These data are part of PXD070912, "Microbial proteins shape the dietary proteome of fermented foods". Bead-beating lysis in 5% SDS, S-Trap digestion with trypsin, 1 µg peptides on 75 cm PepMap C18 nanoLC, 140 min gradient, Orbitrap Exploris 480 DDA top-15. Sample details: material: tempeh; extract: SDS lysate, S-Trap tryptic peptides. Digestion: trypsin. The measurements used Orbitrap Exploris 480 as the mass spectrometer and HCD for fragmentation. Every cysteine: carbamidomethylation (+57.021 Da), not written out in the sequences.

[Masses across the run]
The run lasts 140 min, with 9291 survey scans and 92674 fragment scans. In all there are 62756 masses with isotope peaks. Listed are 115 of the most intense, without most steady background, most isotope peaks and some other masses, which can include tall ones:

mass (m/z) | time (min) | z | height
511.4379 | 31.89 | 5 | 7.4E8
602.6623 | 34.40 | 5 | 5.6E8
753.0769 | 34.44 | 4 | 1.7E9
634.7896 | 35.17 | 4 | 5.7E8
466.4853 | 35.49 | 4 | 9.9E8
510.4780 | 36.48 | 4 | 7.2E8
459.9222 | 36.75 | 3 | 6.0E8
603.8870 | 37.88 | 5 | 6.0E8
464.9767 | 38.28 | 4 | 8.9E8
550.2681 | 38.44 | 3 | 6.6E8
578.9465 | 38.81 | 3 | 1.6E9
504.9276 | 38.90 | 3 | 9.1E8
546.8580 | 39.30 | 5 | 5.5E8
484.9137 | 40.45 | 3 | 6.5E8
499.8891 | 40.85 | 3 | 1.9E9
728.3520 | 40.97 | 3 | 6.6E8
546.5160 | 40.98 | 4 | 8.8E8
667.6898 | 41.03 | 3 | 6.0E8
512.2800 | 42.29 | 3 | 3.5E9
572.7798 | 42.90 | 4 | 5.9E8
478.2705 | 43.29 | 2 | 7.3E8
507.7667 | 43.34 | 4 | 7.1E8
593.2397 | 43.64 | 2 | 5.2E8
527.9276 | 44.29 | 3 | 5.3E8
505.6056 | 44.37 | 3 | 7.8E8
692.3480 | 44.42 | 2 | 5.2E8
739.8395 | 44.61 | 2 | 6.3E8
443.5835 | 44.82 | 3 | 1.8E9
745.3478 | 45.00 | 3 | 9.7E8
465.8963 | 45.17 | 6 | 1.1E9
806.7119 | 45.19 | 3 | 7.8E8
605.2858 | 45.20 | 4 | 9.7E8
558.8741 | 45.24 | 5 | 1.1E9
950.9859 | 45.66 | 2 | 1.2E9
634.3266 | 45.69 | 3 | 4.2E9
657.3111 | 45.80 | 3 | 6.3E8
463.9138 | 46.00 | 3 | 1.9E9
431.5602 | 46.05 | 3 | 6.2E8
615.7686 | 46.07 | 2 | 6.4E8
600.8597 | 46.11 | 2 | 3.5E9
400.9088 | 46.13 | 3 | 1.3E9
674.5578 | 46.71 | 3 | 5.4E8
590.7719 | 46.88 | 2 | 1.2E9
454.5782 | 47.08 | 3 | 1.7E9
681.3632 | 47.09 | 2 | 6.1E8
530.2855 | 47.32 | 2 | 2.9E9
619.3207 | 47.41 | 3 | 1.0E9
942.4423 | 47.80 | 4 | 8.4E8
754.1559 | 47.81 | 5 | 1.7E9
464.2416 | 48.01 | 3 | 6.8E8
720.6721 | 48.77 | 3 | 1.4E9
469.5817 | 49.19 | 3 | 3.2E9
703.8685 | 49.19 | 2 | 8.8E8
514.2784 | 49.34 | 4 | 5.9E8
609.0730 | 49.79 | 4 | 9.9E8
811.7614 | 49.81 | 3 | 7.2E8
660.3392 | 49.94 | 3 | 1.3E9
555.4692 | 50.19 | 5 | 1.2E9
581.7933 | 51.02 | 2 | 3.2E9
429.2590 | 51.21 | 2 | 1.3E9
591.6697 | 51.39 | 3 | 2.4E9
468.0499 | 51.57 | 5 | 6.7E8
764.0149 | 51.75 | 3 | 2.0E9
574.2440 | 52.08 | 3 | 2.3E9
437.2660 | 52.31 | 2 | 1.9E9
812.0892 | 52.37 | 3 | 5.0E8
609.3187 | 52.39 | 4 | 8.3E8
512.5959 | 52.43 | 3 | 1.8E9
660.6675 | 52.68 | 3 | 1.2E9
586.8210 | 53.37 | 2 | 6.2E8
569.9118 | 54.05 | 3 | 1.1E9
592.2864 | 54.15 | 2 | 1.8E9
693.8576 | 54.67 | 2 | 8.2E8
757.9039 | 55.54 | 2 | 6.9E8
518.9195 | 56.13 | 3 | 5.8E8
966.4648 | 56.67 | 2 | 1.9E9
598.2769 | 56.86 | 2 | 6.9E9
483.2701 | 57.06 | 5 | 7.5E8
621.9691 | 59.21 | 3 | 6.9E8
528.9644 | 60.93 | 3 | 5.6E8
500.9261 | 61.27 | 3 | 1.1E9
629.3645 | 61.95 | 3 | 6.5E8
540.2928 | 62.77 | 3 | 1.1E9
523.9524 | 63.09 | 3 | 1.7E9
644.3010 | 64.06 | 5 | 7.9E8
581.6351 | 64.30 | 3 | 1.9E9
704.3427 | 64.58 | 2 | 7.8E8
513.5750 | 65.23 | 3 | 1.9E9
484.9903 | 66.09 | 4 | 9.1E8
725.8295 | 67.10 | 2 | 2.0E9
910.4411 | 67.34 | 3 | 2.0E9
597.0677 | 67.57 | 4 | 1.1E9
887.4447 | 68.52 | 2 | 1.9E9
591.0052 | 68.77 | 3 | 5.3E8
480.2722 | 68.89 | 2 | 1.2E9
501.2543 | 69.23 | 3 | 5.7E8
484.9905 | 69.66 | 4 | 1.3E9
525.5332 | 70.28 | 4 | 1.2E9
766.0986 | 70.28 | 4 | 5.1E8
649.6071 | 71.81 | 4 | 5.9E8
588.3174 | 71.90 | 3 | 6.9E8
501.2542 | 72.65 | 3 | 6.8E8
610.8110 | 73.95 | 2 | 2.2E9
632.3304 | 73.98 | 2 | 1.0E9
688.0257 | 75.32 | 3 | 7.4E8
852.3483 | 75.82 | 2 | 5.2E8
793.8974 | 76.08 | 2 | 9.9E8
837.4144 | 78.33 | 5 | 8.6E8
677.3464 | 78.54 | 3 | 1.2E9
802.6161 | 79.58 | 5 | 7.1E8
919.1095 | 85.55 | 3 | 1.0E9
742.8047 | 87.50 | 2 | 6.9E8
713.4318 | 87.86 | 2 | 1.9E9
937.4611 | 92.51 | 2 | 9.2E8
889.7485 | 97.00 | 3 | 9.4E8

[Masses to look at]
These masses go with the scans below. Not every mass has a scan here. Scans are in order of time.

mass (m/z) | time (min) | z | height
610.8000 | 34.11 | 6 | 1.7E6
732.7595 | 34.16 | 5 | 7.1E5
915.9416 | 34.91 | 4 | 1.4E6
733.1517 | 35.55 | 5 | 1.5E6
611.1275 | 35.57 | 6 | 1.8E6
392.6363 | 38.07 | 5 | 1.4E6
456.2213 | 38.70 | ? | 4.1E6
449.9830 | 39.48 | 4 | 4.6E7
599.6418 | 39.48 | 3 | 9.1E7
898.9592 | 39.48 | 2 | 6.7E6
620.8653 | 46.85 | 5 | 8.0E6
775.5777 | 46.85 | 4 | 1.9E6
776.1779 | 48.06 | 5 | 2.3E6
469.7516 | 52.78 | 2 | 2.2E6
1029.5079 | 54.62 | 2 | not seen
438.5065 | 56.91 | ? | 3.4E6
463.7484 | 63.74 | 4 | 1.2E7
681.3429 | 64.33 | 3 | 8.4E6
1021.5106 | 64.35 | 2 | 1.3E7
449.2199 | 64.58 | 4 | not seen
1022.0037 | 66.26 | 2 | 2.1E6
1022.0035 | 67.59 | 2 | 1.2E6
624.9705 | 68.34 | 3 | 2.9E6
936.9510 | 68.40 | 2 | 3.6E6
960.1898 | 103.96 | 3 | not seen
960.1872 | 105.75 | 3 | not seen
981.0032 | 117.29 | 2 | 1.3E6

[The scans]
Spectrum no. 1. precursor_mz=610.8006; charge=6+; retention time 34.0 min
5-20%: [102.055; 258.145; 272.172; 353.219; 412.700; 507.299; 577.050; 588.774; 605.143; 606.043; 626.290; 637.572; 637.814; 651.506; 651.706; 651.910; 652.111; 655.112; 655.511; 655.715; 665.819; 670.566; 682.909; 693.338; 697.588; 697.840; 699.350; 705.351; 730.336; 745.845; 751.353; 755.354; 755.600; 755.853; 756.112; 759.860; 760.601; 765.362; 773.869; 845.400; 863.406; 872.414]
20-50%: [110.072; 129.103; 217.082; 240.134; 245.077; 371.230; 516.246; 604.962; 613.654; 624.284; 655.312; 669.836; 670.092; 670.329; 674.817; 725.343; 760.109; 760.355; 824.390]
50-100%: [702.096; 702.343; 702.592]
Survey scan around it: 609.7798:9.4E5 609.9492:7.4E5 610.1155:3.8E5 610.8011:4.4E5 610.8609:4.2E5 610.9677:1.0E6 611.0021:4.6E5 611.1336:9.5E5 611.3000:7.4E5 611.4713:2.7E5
Assigned peaks: a1 at 102.055, imm H at 110.072, y1-H2O at 129.103, b2-H2O at 240.134, b2 at 258.145, b3-H2O at 353.219, b3 at 371.230, y7 2+ at 412.700, b5-H2O at 507.299, y14 3+ at 516.246, y10 2+ at 588.774, y12 2+ at 674.817, b21 3+ at 705.351, y13 2+ at 725.343, y14 2+ at 773.869, y7 at 824.390
Top candidate: EKLPGVGGGNNNKEHAHTTTAPTTATNHPADQHEK
Reliability: tentative, 60%
Alternatives: something else, tentative, 40%

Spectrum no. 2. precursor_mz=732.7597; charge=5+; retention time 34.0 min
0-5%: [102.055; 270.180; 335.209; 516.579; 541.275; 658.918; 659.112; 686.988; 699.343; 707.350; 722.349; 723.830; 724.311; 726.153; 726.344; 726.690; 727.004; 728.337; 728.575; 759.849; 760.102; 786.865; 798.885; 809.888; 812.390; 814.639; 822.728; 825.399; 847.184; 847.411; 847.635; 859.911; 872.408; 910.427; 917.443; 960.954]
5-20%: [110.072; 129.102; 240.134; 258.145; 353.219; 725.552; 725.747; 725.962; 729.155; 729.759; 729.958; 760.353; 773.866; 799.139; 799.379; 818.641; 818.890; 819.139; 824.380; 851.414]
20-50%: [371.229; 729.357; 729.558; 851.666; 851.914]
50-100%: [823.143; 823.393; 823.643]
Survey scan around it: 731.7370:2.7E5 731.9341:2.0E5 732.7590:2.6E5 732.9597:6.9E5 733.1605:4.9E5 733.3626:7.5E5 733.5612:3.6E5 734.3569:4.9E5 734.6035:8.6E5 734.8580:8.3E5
Assigned peaks: a1 at 102.055, imm H at 110.072, y1-H2O at 129.102, b2-H2O at 240.134, b2 at 258.145, b3-H2O at 353.219, b3 at 371.229, y4 at 541.275, precursor-H2O 5+ at 729.155, precursor-NH3 5+ at 729.357, precursor-NH3 5+ iso1 at 729.558, precursor-NH3 5+ iso2 at 729.759, precursor-NH3 5+ iso3 at 729.958, y14 2+ at 773.866, y7 at 824.380, y16 2+ at 859.911, y17 2+ at 910.427, y18 2+ at 960.954
Top candidate: EKLPGVGGGNNNKEHAHTTTAPTTATNHPADQHEK
Reliability: tentative, 60%
Alternatives: something else, tentative, 40%

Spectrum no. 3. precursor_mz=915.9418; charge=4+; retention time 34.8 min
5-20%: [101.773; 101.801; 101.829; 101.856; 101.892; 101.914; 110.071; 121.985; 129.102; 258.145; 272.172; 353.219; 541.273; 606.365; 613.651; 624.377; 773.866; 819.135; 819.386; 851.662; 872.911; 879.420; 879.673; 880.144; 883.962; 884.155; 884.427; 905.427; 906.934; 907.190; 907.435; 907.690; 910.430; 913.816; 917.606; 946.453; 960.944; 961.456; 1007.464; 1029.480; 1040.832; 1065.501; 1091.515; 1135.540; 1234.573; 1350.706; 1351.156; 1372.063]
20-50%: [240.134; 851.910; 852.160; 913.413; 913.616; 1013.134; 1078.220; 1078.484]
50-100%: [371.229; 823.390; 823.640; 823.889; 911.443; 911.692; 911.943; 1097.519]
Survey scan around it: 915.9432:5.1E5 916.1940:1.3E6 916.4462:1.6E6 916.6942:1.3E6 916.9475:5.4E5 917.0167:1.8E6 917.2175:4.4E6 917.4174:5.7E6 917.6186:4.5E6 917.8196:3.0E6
Assigned peaks: imm H at 110.071, y1-H2O at 129.102, b2-H2O at 240.134, b2 at 258.145, b3-H2O at 353.219, b3 at 371.229, y4 at 541.273, b6-H2O at 606.365, b6 at 624.377, y14 2+ at 773.866, y32 4+ at 823.390, y32 4+ iso1 at 823.640, y32 4+ iso2 at 823.889, y33 4+ at 851.662, y33 4+ iso1 at 851.910, y33 4+ iso2 at 852.160, y17 2+ at 910.430, precursor-H2O 4+ at 911.443, precursor-NH3 4+ at 911.692, precursor-NH3 4+ iso1 at 911.943, b28 3+ at 946.453, y18 2+ at 960.944, y8 at 961.456, b11-NH3 at 1007.464, y29 3+ at 1013.134, y19 2+ at 1029.480, b31 3+ at 1040.832, y32 3+ at 1097.519, b25-NH3 2+ at 1234.573
Top candidate: EKLPGVGGGNN[+0.9840]NKEHAHTTTAPTTATNHPADQHEK
Reliability: doubtful, 25%
Alternatives: EKLPGVGGGN[+0.9840]NNKEHAHTTTAPTTATNHPADQHEK, doubtful, 25%; EKLPGVGGGNNN[+0.9840]KEHAHTTTAPTTATNHPADQHEK, doubtful, 20%; EKLPGVGGGNNNKEHAHTTTAPTTATNHPADQHEK isolated at M+1, doubtful, 10%; something else, doubtful, 20%

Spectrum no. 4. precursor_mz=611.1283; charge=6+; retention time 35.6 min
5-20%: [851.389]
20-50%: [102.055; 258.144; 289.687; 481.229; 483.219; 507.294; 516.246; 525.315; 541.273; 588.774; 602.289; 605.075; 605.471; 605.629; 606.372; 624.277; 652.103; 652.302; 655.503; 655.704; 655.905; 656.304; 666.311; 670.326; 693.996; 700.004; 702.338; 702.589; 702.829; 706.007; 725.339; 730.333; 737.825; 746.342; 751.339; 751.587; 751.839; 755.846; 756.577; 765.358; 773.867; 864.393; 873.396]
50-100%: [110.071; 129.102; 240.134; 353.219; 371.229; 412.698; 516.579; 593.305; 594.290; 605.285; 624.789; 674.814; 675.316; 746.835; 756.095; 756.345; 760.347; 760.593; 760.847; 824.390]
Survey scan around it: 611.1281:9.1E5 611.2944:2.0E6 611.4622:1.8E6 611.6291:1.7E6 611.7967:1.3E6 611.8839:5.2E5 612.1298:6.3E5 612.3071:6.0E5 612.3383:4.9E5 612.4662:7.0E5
Assigned peaks: a1 at 102.055, imm H at 110.071, y1-H2O at 129.102, b2-H2O at 240.134, b2 at 258.144, b3-H2O at 353.219, b3 at 371.229, y7 2+ at 412.698, y8 2+ at 481.229, b5-H2O at 507.294, y14 3+ at 516.246, y14 3+ iso1 at 516.579, y4 at 541.273, y10 2+ at 588.774, y5 at 656.304, y12 2+ at 674.814, y12 2+ iso1 at 675.316, b21 3+ at 706.007, y13 2+ at 725.339, y14-NH3 2+ at 765.358, y14 2+ at 773.867, y7 at 824.390, y16-NH3 2+ at 851.389
Top candidate: EKLPGVGGGNN[+0.9840]N[+0.9840]KEHAHTTTAPTTATNHPADQHEK
Reliability: doubtful, 20%
Alternatives: EKLPGVGGGN[+0.9840]N[+0.9840]NKEHAHTTTAPTTATNHPADQHEK, doubtful, 15%; EKLPGVGGGNN[+0.9840]NKEHAHTTTAPTTATNHPADQHEK isolated at M+1, doubtful, 15%; EKLPGVGGGN[+0.9840]NNKEHAHTTTAPTTATNHPADQHEK isolated at M+1, doubtful, 15%; something else, doubtful, 35%

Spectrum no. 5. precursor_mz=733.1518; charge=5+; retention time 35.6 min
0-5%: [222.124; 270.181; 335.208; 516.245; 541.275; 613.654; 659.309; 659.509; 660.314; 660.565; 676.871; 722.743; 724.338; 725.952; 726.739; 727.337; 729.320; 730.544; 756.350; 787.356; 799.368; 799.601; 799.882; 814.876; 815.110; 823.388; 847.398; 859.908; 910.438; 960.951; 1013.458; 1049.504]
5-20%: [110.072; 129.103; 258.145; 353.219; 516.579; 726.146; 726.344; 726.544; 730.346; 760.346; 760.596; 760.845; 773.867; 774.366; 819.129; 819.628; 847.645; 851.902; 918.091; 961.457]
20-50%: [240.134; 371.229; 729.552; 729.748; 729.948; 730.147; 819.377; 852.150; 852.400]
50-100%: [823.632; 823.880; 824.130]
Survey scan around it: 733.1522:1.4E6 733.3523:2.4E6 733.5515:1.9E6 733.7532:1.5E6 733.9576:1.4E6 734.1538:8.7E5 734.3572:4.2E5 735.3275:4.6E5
Assigned peaks: imm H at 110.072, y1-H2O at 129.103, b2-H2O at 240.134, b2 at 258.145, b3-H2O at 353.219, b3 at 371.229, y14 3+ at 516.245, y14 3+ iso1 at 516.579, y4 at 541.275, y6 at 727.337, precursor-H2O 5+ at 729.552, precursor-NH3 5+ at 729.748, precursor-NH3 5+ iso1 at 729.948, precursor-NH3 5+ iso2 at 730.147, precursor-NH3 5+ iso3 at 730.346, y14 2+ at 773.867, y14 2+ iso1 at 774.366, y16 2+ at 859.908, y17 2+ at 910.438, y18 2+ at 960.951, y8 at 961.457, y29 3+ at 1013.458, b21-H2O 2+ at 1049.504
Top candidate: EKLPGVGGGNN[+0.9840]N[+0.9840]KEHAHTTTAPTTATNHPADQHEK
Reliability: doubtful, 20%
Alternatives: EKLPGVGGGN[+0.9840]NN[+0.9840]KEHAHTTTAPTTATNHPADQHEK, doubtful, 20%; EKLPGVGGGN[+0.9840]N[+0.9840]NKEHAHTTTAPTTATNHPADQHEK, doubtful, 20%; EKLPGVGGGN[+0.9840]NNKEHAHTTTAPTTATNHPADQHEK isolated at M+1, doubtful, 10%; something else, doubtful, 30%

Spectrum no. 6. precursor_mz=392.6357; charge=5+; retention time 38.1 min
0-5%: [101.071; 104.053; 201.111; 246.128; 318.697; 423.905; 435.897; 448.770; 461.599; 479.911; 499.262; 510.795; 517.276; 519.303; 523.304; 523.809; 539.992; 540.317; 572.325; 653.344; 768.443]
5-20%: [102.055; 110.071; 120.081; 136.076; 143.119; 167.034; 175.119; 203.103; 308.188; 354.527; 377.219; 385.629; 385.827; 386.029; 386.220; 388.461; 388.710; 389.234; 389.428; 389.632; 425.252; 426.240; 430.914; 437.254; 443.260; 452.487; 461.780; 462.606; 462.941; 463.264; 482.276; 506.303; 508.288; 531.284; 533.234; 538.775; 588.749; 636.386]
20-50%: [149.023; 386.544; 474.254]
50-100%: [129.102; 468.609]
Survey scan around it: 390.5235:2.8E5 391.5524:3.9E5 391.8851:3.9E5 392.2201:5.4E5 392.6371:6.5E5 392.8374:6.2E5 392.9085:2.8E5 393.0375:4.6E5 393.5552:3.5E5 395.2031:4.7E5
Assigned peaks: imm Y at 136.076, y1 at 175.119, y8 3+ at 308.188, y5 2+ at 318.697, precursor-NH3 5+ at 389.234, b4-H2O at 425.252, b4-NH3 at 426.240, y11 3+ at 430.914, y3 at 437.254, b4 at 443.260, y8 2+ at 461.780, y12 3+ at 468.609, int IRPD at 482.276, y13 3+ at 506.303, y4 at 508.288, b9-NH3 2+ at 510.795, b9 2+ at 519.303, y14 3+ at 539.992, y5 at 636.386
Top candidate: KVNTLIRPDGTKKAYVR
Reliability: confident, 99%

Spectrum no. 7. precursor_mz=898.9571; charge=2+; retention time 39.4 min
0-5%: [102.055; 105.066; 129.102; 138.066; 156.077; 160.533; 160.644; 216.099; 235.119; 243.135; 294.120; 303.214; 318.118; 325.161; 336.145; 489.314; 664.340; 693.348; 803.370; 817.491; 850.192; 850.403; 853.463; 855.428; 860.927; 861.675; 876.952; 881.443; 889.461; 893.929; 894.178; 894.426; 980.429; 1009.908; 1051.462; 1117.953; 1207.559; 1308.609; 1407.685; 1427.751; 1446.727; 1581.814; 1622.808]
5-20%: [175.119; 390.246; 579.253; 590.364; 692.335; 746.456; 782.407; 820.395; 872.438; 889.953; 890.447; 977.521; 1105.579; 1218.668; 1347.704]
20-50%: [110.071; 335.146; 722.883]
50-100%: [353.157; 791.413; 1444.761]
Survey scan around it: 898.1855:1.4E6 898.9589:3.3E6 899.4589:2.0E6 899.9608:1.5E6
Assigned peaks: imm E at 102.055, imm H at 110.071, y1 at 175.119, b2 at 216.099, int HP at 235.119, int EL at 243.135, y2 at 303.214, a3 at 325.161, b3-H2O at 335.146, b3 at 353.157, y3 at 390.246, y4 at 489.314, b5 at 579.253, y5 at 590.364, a6 at 664.340, b6 at 692.335, y13 2+ at 722.883, y7 at 746.456, y14-H2O 2+ at 782.407, y14 2+ at 791.413, b7-NH3 at 803.370, y8 at 817.491, b7 at 820.395, precursor-H2O 2+ at 889.953, precursor-NH3 2+ at 890.447, y9 at 977.521, b8 at 980.429, b9 at 1051.462, y10 at 1105.579, b11 at 1207.559, y11 at 1218.668, b12 at 1308.609, y12 at 1347.704, b13 at 1407.685, y13 at 1444.761, y14 at 1581.814, b15 at 1622.808
Top candidate: SQHPELQCAGVTVSKR
Reliability: confident, 99%

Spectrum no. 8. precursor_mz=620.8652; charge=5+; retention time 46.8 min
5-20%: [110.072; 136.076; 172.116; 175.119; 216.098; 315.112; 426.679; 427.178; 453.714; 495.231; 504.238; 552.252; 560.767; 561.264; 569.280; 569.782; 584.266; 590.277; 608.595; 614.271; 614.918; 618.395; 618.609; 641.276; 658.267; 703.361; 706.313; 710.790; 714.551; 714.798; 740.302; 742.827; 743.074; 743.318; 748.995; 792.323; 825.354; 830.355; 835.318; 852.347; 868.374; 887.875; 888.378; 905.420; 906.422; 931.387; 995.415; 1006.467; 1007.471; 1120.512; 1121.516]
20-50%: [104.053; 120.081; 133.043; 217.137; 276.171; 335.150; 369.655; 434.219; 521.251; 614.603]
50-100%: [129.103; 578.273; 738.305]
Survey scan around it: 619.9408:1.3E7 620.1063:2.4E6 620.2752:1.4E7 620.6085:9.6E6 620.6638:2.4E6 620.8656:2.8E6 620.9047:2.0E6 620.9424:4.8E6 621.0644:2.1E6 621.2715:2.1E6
Assigned peaks: imm M at 104.053, imm H at 110.072, imm F at 120.081, imm C(cam) at 133.043, y1 at 175.119, a2 at 217.137, y21 3+ at 825.354, y14 2+ at 830.355, y8 at 868.374, y15 2+ at 887.875, y15 2+ iso1 at 888.378, y16 2+ at 931.387, y17 2+ at 995.415
Top candidate: MIDEHPNLCQSDDECMKKGSGNFCAR isolated at M+1
Reliability: fairly confident, 85%
Alternatives: something else, doubtful, 15%

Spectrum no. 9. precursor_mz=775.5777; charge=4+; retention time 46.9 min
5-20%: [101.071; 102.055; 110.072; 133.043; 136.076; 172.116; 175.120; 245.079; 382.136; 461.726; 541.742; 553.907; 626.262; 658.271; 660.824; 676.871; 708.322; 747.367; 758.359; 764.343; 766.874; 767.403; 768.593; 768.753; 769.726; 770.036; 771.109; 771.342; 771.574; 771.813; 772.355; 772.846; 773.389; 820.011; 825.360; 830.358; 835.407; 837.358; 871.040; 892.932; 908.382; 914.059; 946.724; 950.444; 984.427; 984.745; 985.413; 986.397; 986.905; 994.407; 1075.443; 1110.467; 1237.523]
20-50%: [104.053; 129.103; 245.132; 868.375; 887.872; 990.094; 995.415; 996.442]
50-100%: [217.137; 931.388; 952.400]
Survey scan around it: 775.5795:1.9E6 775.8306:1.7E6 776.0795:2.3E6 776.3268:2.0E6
Assigned peaks: imm Q at 101.071, imm E at 102.055, imm M at 104.053, imm H at 110.072, imm C(cam) at 133.043, y1 at 175.120, a2 at 217.137, int DE at 245.079, b2 at 245.132, int DEH at 382.136, y14 3+ at 553.907, b5 at 626.262, y12 2+ at 708.322, y13 2+ at 772.846, y21 3+ at 825.360, y14 2+ at 830.358, b7 at 837.358, y8 at 868.375, y22 3+ at 871.040, y15 2+ at 887.872, y23 3+ at 914.059, y16 2+ at 931.388, b8 at 950.444, y24 3+ at 952.400, y17-NH3 2+ at 986.905, y25 3+ at 990.094, y17 2+ at 995.415, y18 2+ at 1075.443, b9 at 1110.467, y21 2+ at 1237.523
Top candidate: MIDEHPNLCQSDDECMKKGSGNFCAR
Reliability: confident, 99%

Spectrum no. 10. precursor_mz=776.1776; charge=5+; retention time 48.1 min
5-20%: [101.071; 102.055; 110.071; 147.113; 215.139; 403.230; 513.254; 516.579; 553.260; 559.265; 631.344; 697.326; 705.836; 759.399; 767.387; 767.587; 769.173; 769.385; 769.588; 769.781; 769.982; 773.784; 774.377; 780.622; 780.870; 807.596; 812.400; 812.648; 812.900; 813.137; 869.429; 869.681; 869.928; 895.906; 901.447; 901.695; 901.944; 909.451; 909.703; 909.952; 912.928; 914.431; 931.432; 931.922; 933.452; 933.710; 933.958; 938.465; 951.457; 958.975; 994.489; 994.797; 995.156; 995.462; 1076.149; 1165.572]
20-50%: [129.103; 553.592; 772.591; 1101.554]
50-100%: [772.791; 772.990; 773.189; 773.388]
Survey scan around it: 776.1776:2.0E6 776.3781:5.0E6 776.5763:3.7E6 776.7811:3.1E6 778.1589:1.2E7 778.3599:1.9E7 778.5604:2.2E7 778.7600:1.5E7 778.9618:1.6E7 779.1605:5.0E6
Assigned peaks: imm Q at 101.071, a1 at 102.055, imm H at 110.071, y1-H2O at 129.103, y1 at 147.113, a2 at 215.139, y3 at 403.230, y8 2+ at 513.254, y12 3+ at 516.579, y13 3+ at 559.265, y5 at 631.344, y11-NH3 2+ at 697.326, y11 2+ at 705.836, y6 at 759.399, y14 2+ at 895.906, y15 2+ at 931.432, b24 3+ at 951.457, b16 2+ at 958.975, b19 2+ at 1101.554, b20 2+ at 1165.572
Top candidate: ELEQLNREKDRDFSVGVADQHQQEEHQLDQQK
Reliability: fairly confident, 90%

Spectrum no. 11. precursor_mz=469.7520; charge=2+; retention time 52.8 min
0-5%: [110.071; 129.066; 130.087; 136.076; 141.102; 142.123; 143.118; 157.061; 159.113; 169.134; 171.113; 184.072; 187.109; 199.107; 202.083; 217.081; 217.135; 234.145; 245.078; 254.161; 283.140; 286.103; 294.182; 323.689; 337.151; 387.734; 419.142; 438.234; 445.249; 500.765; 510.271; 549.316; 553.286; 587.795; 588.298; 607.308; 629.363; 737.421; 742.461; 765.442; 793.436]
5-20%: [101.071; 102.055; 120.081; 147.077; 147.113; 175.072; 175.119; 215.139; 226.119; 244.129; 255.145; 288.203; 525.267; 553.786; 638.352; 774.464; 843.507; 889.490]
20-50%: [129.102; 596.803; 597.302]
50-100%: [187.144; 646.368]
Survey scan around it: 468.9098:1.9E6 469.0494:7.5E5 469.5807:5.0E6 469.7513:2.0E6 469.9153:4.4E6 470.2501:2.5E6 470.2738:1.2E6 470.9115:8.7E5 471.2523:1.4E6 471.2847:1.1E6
Assigned peaks: imm F at 120.081, y1-H2O at 129.102, y1-NH3 at 130.087, y1 at 147.113, b3-H2O at 184.072, b3 at 202.083, y2 at 234.145, b4-H2O at 283.140, y4 at 438.234, y5 at 525.267, y6 at 638.352, y7 at 737.421
Top candidate: GGSVLSGFSK
Reliability: fairly confident, 90%

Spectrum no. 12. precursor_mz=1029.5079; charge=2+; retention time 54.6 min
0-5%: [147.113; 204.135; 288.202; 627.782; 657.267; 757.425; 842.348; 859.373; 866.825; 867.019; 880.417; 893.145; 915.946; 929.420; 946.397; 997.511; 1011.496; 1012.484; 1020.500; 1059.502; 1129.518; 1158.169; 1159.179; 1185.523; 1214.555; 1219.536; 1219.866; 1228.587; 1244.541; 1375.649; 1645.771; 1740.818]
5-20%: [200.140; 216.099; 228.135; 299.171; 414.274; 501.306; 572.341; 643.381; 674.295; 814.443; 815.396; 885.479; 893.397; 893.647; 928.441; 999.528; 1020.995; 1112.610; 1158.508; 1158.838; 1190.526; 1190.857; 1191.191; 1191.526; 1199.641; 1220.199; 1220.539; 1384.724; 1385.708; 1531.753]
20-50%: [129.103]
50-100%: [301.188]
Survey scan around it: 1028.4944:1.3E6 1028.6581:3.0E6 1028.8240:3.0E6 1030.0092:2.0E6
Assigned peaks: y1-H2O at 129.103, y1 at 147.113, a2 at 200.140, y2 at 204.135, int QS at 216.099, b2 at 228.135, b3 at 299.171, y3 at 301.188, y4 at 414.274, y5 at 501.306, y6 at 572.341, y7 at 643.381, b6-NH3 at 657.267, b6 at 674.295, y8 at 757.425, y9 at 814.443, b8-NH3 at 842.348, b8 at 859.373, y18 2+ at 880.417, y10 at 885.479, y19 2+ at 915.946, b9 at 946.397, precursor-CH4SO 2+ at 997.511, y11 at 999.528, precursor-H2O 2+ at 1020.500, precursor-NH3 2+ at 1020.995, b10 at 1059.502, y12 at 1112.610, y13 at 1199.641, y15 at 1384.724, y16 at 1531.753, b18-NH3 at 1740.818
Top candidate: NLANNM[+15.9949]GQSLNAGNAASLPGK
Reliability: confident, 99%

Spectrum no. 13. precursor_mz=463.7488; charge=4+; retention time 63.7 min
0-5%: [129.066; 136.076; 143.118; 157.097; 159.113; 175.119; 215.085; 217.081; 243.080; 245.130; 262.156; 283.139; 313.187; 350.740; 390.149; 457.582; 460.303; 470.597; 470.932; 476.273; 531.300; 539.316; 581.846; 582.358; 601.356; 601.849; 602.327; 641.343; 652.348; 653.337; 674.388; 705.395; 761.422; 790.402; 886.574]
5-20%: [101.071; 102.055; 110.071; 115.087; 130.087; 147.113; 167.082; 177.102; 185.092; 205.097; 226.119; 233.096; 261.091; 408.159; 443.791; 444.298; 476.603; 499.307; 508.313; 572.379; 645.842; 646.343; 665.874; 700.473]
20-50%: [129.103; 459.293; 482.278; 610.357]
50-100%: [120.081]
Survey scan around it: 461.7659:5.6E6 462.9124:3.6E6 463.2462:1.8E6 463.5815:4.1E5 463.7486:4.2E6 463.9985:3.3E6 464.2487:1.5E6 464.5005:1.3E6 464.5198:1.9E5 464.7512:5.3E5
Assigned peaks: imm Q at 101.071, a1 at 102.055, imm F at 120.081, y1-H2O at 129.103, y1-NH3 at 130.087, y1 at 147.113, int PS-CO at 157.097, int PS-H2O at 167.082, int GF-CO at 177.102, int PS at 185.092, int GF at 205.097, int ES at 217.081, int PQ at 226.119, a2 at 233.096, b2-H2O at 243.080, int FP at 245.130, b2 at 261.091, int PQG at 283.139, int PSK at 313.187, y6 2+ at 350.740, b3-H2O at 390.149, b3 at 408.159, y8 2+ at 443.791, y4 at 459.293, y13 3+ at 482.278, y9-H2O 2+ at 499.307, y9 2+ at 508.313, y14 3+ at 531.300, y5 at 572.379, y10 2+ at 581.846, y11-H2O 2+ at 601.356, y11-NH3 2+ at 601.849, y11 2+ at 610.357, y12-NH3 2+ at 665.874, y12 2+ at 674.388, y6 at 700.473, y8 at 886.574
Top candidate: EMFPQGFESVKLPSKK
Reliability: confident, 99%

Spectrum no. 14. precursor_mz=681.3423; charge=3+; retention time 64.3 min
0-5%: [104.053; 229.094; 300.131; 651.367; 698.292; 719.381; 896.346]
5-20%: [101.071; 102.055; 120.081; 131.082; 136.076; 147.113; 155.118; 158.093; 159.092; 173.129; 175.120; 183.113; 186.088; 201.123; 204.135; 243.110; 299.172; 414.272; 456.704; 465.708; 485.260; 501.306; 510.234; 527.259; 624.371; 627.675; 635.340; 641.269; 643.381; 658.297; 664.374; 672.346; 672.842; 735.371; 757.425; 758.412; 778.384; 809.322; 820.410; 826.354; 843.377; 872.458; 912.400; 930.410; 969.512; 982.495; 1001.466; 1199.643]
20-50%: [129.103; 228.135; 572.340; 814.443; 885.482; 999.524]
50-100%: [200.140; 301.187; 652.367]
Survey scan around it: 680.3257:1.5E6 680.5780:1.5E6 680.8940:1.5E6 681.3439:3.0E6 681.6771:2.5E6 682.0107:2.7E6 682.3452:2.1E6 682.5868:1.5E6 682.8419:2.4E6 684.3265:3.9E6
Relative to scan 12, this peptide measures about 16.00 Da lighter. Recurring here: that scan's y5, y6, y7, y8, y9, y10, y11 and y13. Shifted by that mass: that scan's b6 to 658.297, b8 to 843.377, b9 to 930.410.
Assigned peaks: imm Q at 101.071, imm M at 104.053, y1-H2O at 129.103, y1 at 147.113, int AN-CO at 158.093, int SL-CO at 173.129, int SL-H2O at 183.113, int AN at 186.088, a2 at 200.140, int SL at 201.123, y2 at 204.135, b2 at 228.135, int NN at 229.094, int NAG at 243.110, b3 at 299.172, int ANN at 300.131, y3 at 301.187, y4 at 414.272, y5 at 501.306, b5-NH3 at 510.234, b5 at 527.259, y6 at 572.340, b6-NH3 at 641.269, y7 at 643.381, b6 at 658.297, b7-NH3 at 698.292, y8 at 757.425, y9 at 814.443, b8-NH3 at 826.354, b8 at 843.377, y10 at 885.482, b9-H2O at 912.400, b9 at 930.410, y11-NH3 at 982.495, y11 at 999.524, y13 at 1199.643
Top candidate: NLANNMGQSLNAGNAASLPGK
Reliability: confident, 99%

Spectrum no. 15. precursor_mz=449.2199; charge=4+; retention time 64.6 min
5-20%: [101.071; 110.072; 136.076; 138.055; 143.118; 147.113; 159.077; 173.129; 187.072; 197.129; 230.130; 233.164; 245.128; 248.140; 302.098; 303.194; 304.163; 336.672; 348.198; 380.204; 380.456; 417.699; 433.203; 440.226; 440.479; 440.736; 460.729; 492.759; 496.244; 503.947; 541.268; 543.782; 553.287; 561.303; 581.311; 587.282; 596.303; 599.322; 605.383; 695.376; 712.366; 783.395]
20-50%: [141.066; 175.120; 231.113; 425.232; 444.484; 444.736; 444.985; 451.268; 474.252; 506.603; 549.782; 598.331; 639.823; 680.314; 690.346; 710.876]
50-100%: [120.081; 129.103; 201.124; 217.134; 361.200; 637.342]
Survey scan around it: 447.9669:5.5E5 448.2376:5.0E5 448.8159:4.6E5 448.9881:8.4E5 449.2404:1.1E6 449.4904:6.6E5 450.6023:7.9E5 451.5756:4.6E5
Assigned peaks: imm H at 110.072, a2 at 159.077, y1 at 175.120, b2 at 187.072, b3 at 302.098, y2 at 361.200, b13 3+ at 440.226, y7 2+ at 460.729, y8 2+ at 496.244, y9-H2O 2+ at 543.782, y10 2+ at 596.303, y11 2+ at 639.823, y12 2+ at 690.346, y5 at 712.366, y6 at 783.395
Top candidate: ADDITSSLAHAHVDWR
Reliability: confident, 99%

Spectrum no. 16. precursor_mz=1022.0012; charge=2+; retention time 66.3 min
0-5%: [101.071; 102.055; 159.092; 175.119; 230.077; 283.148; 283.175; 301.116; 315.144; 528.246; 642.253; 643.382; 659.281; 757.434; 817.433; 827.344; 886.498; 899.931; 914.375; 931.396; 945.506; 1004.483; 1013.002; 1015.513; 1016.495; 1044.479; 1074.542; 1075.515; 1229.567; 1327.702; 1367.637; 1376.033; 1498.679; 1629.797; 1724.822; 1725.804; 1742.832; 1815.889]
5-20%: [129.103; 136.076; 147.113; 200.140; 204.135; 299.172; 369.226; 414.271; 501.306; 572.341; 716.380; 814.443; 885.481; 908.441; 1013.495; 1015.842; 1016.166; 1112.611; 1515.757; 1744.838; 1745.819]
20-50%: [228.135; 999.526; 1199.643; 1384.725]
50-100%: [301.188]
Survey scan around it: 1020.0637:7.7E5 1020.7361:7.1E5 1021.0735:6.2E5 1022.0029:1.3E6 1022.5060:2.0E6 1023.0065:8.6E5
Relative to scan 14, this peptide measures about 0.98 Da heavier. Recurring here: scan 14's y5, y6, y7, y8, y9, y10, y11 and y13. Moved by the same mass: that scan's b5 to 528.246, b6 to 659.281, b9 to 931.396.
Assigned peaks: imm Q at 101.071, y1-H2O at 129.103, y1 at 147.113, a2 at 200.140, y2 at 204.135, b2 at 228.135, int N[+0.9840]N at 230.077, y3-H2O at 283.175, b3 at 299.172, int AN[+0.9840]N at 301.116, y3 at 301.188, y4 at 414.271, y5 at 501.306, b5 at 528.246, y6 at 572.341, b6-NH3 at 642.253, y7 at 643.382, b6 at 659.281, y8 at 757.434, y9 at 814.443, b8-NH3 at 827.344, y10 at 885.481, y19-NH3 2+ at 899.931, y19 2+ at 908.441, b9-NH3 at 914.375, b9 at 931.396, y11 at 999.526, precursor-H2O 2+ at 1013.002, precursor-NH3 2+ at 1013.495, b10 at 1044.479, y12 at 1112.611, y13 at 1199.643, b12 at 1229.567, y14 at 1327.702, y15 at 1384.725, y16 at 1515.757, y17 at 1629.797, b18-H2O at 1724.822, b18-NH3 at 1725.804, b18 at 1742.832, y18 at 1744.838, y19 at 1815.889
Top candidate: NLAN[+0.9840]NMGQSLNAGNAASLPGK
Reliability: fairly confident, 85%
Alternatives: NLANN[+0.9840]MGQSLNAGNAASLPGK, doubtful, 10%
Same sequence; the site is what is uncertain.

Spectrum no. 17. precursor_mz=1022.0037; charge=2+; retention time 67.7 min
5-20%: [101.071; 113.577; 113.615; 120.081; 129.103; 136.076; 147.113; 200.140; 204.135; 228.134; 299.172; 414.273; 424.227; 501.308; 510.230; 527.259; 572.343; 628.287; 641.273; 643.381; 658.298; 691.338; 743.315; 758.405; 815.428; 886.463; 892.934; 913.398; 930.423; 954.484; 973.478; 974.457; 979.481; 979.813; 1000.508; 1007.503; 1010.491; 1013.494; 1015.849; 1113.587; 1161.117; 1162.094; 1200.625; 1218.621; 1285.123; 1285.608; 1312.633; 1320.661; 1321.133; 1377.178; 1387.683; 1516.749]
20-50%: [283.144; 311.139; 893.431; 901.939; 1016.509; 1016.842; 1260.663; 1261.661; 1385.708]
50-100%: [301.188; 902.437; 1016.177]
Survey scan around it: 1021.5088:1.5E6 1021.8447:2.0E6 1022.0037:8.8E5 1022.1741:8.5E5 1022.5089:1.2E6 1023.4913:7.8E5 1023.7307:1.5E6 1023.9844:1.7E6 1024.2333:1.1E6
Same precursor as scan 16. A modification may sit on another residue here, which would move the fragments between the two sites. The peaks in common include scan 16's b3, y1, y2, y3, y4, y5, y6 and y7.
Assigned peaks: imm Q at 101.071, y1-H2O at 129.103, y1 at 147.113, a2 at 200.140, y2 at 204.135, b2 at 228.134, b3 at 299.172, y3 at 301.188, y4 at 414.273, y5 at 501.308, b5-NH3 at 510.230, b5 at 527.259, y6 at 572.343, b6-NH3 at 641.273, y7 at 643.381, b6 at 658.298, y8 at 758.405, y9 at 815.428, y10 at 886.463, b9 at 930.423, y11 at 1000.508, precursor-NH3 2+ at 1013.494, y12 at 1113.587, y13 at 1200.625, b13 at 1285.608, y15 at 1385.708, y16 at 1516.749
Top candidate: NLANNMGQSLNAGN[+0.9840]AASLPGK
Reliability: confident, 99%

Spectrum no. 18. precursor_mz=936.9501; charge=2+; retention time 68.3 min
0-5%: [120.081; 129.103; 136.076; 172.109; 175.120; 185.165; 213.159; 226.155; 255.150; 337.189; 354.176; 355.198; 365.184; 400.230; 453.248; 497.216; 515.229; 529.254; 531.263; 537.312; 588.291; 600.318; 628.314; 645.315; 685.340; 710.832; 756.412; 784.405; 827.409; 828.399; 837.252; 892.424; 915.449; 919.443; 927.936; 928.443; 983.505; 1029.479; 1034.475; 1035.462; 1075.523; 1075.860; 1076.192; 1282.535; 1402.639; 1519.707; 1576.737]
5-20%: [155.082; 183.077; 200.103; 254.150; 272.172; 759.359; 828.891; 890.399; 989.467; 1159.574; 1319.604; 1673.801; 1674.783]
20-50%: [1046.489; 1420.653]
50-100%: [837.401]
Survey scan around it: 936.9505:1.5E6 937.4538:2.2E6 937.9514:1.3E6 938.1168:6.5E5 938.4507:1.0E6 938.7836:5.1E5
Assigned peaks: int PG at 155.082, a2 at 172.109, y1 at 175.120, b2-NH3 at 183.077, b2 at 200.103, int PGV at 254.150, y2 at 272.172, b4 at 354.176, int PGVT at 355.198, y3 at 400.230, b5 at 453.248, y10-NH3 2+ at 515.229, y5 at 588.291, int PGVTCL at 628.314, y6 at 645.315, y13 2+ at 710.832, y7 at 759.359, b8 at 827.409, y16-H2O 2+ at 828.399, y16-NH3 2+ at 828.891, y16 2+ at 837.401, y8 at 890.399, y17-H2O 2+ at 892.424, precursor-H2O 2+ at 927.936, precursor-NH3 2+ at 928.443, b10 at 983.505, y9 at 989.467, y10 at 1046.489, y11 at 1159.574, y12 at 1319.604, y13-H2O at 1402.639, y13 at 1420.653, y14 at 1519.707, y15 at 1576.737, y16 at 1673.801
Top candidate: AQPGVTCLGVMNGGMQPR
Reliability: confident, 99%

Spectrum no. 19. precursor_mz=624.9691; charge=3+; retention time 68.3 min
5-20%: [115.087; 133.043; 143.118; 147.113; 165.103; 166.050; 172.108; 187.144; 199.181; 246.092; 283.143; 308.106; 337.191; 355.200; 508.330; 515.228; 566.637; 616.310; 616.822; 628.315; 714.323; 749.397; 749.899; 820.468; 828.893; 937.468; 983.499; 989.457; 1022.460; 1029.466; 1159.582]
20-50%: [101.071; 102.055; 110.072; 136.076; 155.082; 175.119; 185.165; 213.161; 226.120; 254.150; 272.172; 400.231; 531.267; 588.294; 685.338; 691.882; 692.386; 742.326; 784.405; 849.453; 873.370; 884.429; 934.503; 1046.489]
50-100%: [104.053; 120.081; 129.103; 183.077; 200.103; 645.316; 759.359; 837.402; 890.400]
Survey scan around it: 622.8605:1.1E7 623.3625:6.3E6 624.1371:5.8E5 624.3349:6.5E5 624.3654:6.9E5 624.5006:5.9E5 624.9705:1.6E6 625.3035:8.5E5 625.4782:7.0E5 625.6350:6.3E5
The same neutral mass as scan 18, at another charge and at about the same time. Shared peaks include scan 18's y3, y5, y6, y7, y8, y10, y11 and y16 2+.
Assigned peaks: imm Q at 101.071, imm M at 104.053, imm C(cam) at 133.043, int PG at 155.082, a2 at 172.108, y1 at 175.119, b2-NH3 at 183.077, b2 at 200.103, int QP at 226.120, int MN at 246.092, int PGV at 254.150, y2 at 272.172, int QPG at 283.143, int PGVT at 355.200, y3 at 400.231, int PGVTC at 515.228, y4 at 531.267, y5 at 588.294, int PGVTCL at 628.315, y6 at 645.316, b7 at 714.323, y7-NH3 at 742.326, y7 at 759.359, y16-NH3 2+ at 828.893, y16 2+ at 837.402, y8-NH3 at 873.370, b9 at 884.429, y8 at 890.400, b10 at 983.499, y10-NH3 at 1029.466, y10 at 1046.489, y11 at 1159.582
Top candidate: AQPGVTCLGVMNGGMQPR
Reliability: confident, 99%

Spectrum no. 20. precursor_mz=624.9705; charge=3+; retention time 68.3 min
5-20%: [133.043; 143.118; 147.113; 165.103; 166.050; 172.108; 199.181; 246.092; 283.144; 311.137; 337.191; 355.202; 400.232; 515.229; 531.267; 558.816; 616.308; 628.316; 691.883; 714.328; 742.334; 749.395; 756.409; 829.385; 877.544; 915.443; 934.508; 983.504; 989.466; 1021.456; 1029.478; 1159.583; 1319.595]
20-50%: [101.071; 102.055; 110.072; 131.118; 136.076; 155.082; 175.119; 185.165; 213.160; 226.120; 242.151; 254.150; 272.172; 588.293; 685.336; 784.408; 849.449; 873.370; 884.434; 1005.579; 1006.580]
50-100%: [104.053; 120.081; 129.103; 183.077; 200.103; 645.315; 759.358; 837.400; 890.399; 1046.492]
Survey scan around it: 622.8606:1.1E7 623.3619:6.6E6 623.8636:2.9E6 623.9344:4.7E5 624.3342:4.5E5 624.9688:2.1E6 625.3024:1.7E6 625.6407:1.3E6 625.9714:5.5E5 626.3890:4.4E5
Same neutral mass as scan 18, in a different charge state and at about the same time. Shared peaks include scan 18's y6, y7, y8, y9, y10, y11, y12 and y16 2+.
Assigned peaks: imm Q at 101.071, imm M at 104.053, imm C(cam) at 133.043, int PG at 155.082, a2 at 172.108, y1 at 175.119, b2-NH3 at 183.077, b2 at 200.103, int QP at 226.120, int MN at 246.092, int PGV at 254.150, y2 at 272.172, y3 at 400.232, int PGVTC at 515.229, y4 at 531.267, y5 at 588.293, int PGVTCL at 628.316, y6 at 645.315, b7 at 714.328, y7-NH3 at 742.334, y7 at 759.358, y16 2+ at 837.400, y8-NH3 at 873.370, b9 at 884.434, y8 at 890.399, b10 at 983.504, y9 at 989.466, y10 at 1046.492, y11 at 1159.583, y12 at 1319.595
Top candidate: AQPGVTCLGVMNGGMQPR
Reliability: confident, 99%

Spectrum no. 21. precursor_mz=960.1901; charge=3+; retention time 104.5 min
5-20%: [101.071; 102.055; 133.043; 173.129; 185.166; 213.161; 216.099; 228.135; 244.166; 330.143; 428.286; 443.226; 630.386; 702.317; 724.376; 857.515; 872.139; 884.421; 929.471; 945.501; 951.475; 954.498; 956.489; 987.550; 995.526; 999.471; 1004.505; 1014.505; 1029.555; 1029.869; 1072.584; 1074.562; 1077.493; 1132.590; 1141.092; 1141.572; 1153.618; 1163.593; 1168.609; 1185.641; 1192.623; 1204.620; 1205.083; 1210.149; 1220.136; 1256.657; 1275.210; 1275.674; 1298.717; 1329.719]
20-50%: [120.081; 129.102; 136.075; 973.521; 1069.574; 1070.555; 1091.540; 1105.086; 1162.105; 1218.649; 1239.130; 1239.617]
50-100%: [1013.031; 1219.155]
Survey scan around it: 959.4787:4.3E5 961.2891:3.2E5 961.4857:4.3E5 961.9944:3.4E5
Assigned peaks: a2 at 101.071, imm E at 102.055, imm F at 120.081, b4 at 330.143, b5 at 443.226, b8-NH3 at 724.376, precursor-NH3 3+ at 954.498, y17-NH3 2+ at 1004.505, y17 2+ at 1013.031, y18 2+ at 1069.574, y9-NH3 at 1074.562, y19 2+ at 1105.086, y20-NH3 2+ at 1153.618, y20 2+ at 1162.105, y10 at 1192.623, y21-NH3 2+ at 1210.149, y21 2+ at 1218.649, y21 2+ iso1 at 1219.155, y22 2+ at 1275.210, y11 at 1329.719
Top candidate: GANSLLNALPEEVIQHTFNLKSQQAR
Reliability: fairly confident, 90%

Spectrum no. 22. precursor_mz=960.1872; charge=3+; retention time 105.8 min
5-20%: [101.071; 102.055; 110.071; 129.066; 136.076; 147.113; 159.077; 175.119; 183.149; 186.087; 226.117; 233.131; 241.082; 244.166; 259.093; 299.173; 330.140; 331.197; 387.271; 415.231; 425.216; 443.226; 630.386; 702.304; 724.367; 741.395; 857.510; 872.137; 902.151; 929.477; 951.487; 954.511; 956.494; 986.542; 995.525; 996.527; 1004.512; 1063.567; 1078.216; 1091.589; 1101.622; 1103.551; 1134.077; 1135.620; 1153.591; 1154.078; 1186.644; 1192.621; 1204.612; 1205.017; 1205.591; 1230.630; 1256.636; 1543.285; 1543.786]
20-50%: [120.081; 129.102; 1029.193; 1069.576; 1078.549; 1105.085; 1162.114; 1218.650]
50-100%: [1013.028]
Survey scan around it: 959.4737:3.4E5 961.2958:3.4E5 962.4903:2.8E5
Same precursor as scan 21. Recurring here: that scan's b4, b5, y17 2+, y18 2+, y19 2+, y20 2+ and y21 2+.
Assigned peaks: a2 at 101.071, imm E at 102.055, imm H at 110.071, imm F at 120.081, b2 at 129.066, y1 at 175.119, int AN at 186.087, int EE-H2O at 241.082, int EE at 259.093, int LNA at 299.173, b4 at 330.140, a5 at 415.231, b5-H2O at 425.216, b5 at 443.226, b8-NH3 at 724.367, b8 at 741.395, precursor-NH3 3+ at 954.511, y17-NH3 2+ at 1004.512, y17 2+ at 1013.028, y18 2+ at 1069.576, y9 at 1091.589, y19 2+ at 1105.085, y20-NH3 2+ at 1153.591, y20 2+ at 1162.114, y21 2+ at 1218.650
Top candidate: GANSLLNALPEEVIQHTFNLKSQQAR
Reliability: fairly confident, 90%

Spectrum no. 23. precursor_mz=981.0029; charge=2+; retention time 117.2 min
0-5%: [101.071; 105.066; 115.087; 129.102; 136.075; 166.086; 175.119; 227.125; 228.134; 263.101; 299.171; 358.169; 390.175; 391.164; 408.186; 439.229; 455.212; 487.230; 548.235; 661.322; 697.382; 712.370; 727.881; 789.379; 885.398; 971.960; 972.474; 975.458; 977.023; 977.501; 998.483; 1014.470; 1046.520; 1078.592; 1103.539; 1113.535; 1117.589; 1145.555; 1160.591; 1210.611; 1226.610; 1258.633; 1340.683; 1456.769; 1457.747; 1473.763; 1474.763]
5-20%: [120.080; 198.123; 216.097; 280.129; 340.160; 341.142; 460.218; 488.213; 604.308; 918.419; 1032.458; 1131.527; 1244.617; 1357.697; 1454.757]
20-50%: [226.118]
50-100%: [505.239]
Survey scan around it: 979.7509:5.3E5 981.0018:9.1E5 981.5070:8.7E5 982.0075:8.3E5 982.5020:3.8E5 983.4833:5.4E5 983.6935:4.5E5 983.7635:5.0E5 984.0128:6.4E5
Assigned peaks: imm Q at 101.071, imm F at 120.080, y1 at 166.086, int PQ-CO at 198.123, int PQ at 226.118, y2-NH3 at 263.101, y2 at 280.129, int PQN at 340.160, y3-H2O at 390.175, y3-NH3 at 391.164, y3 at 408.186, int VPQN at 439.229, y4-H2O at 487.230, y4-NH3 at 488.213, y4 at 505.239, b5 at 548.235, y5 at 604.308, b6 at 661.322, b7 at 789.379, b8 at 918.419, b10 at 1032.458, a11 at 1103.539, b11 at 1131.527, b12-H2O at 1226.610, b12 at 1244.617, b13-NH3 at 1340.683, b13 at 1357.697, b14 at 1456.769
Top candidate: VFDGELQEGGVLIVPQNF
Reliability: confident, 99%

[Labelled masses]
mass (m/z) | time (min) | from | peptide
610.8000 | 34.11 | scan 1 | EKLPGVGGGNNNKEHAHTTTAPTTATNHPADQHEK (uncertain)
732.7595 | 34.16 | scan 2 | EKLPGVGGGNNNKEHAHTTTAPTTATNHPADQHEK (uncertain)
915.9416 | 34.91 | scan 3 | EKLPGVGGGNN[+0.9840]NKEHAHTTTAPTTATNHPADQHEK (modification uncertain)
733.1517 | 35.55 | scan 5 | EKLPGVGGGNN[+0.9840]N[+0.9840]KEHAHTTTAPTTATNHPADQHEK (only a guess)
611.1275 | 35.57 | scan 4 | EKLPGVGGGNN[+0.9840]N[+0.9840]KEHAHTTTAPTTATNHPADQHEK (only a guess)
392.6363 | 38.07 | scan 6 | KVNTLIRPDGTKKAYVR
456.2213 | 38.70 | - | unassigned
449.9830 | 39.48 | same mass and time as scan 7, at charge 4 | SQHPELQCAGVTVSKR
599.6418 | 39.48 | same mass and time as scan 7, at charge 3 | SQHPELQCAGVTVSKR
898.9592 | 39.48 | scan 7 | SQHPELQCAGVTVSKR
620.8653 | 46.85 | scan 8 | MIDEHPNLCQSDDECMKKGSGNFCAR isolated at M+1
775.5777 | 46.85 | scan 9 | MIDEHPNLCQSDDECMKKGSGNFCAR
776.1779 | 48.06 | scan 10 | ELEQLNREKDRDFSVGVADQHQQEEHQLDQQK
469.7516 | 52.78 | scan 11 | GGSVLSGFSK
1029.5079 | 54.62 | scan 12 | NLANNM[+15.9949]GQSLNAGNAASLPGK
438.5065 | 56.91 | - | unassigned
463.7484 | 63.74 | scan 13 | EMFPQGFESVKLPSKK
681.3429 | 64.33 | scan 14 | NLANNMGQSLNAGNAASLPGK
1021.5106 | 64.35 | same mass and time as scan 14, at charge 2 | NLANNMGQSLNAGNAASLPGK
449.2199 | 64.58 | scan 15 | ADDITSSLAHAHVDWR
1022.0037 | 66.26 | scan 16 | NLAN[+0.9840]NMGQSLNAGNAASLPGK (site uncertain)
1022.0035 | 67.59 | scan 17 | NLANNMGQSLNAGN[+0.9840]AASLPGK
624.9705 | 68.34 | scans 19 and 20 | AQPGVTCLGVMNGGMQPR
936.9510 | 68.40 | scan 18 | AQPGVTCLGVMNGGMQPR
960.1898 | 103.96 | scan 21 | GANSLLNALPEEVIQHTFNLKSQQAR
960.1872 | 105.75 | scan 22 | GANSLLNALPEEVIQHTFNLKSQQAR
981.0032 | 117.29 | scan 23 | VFDGELQEGGVLIVPQNF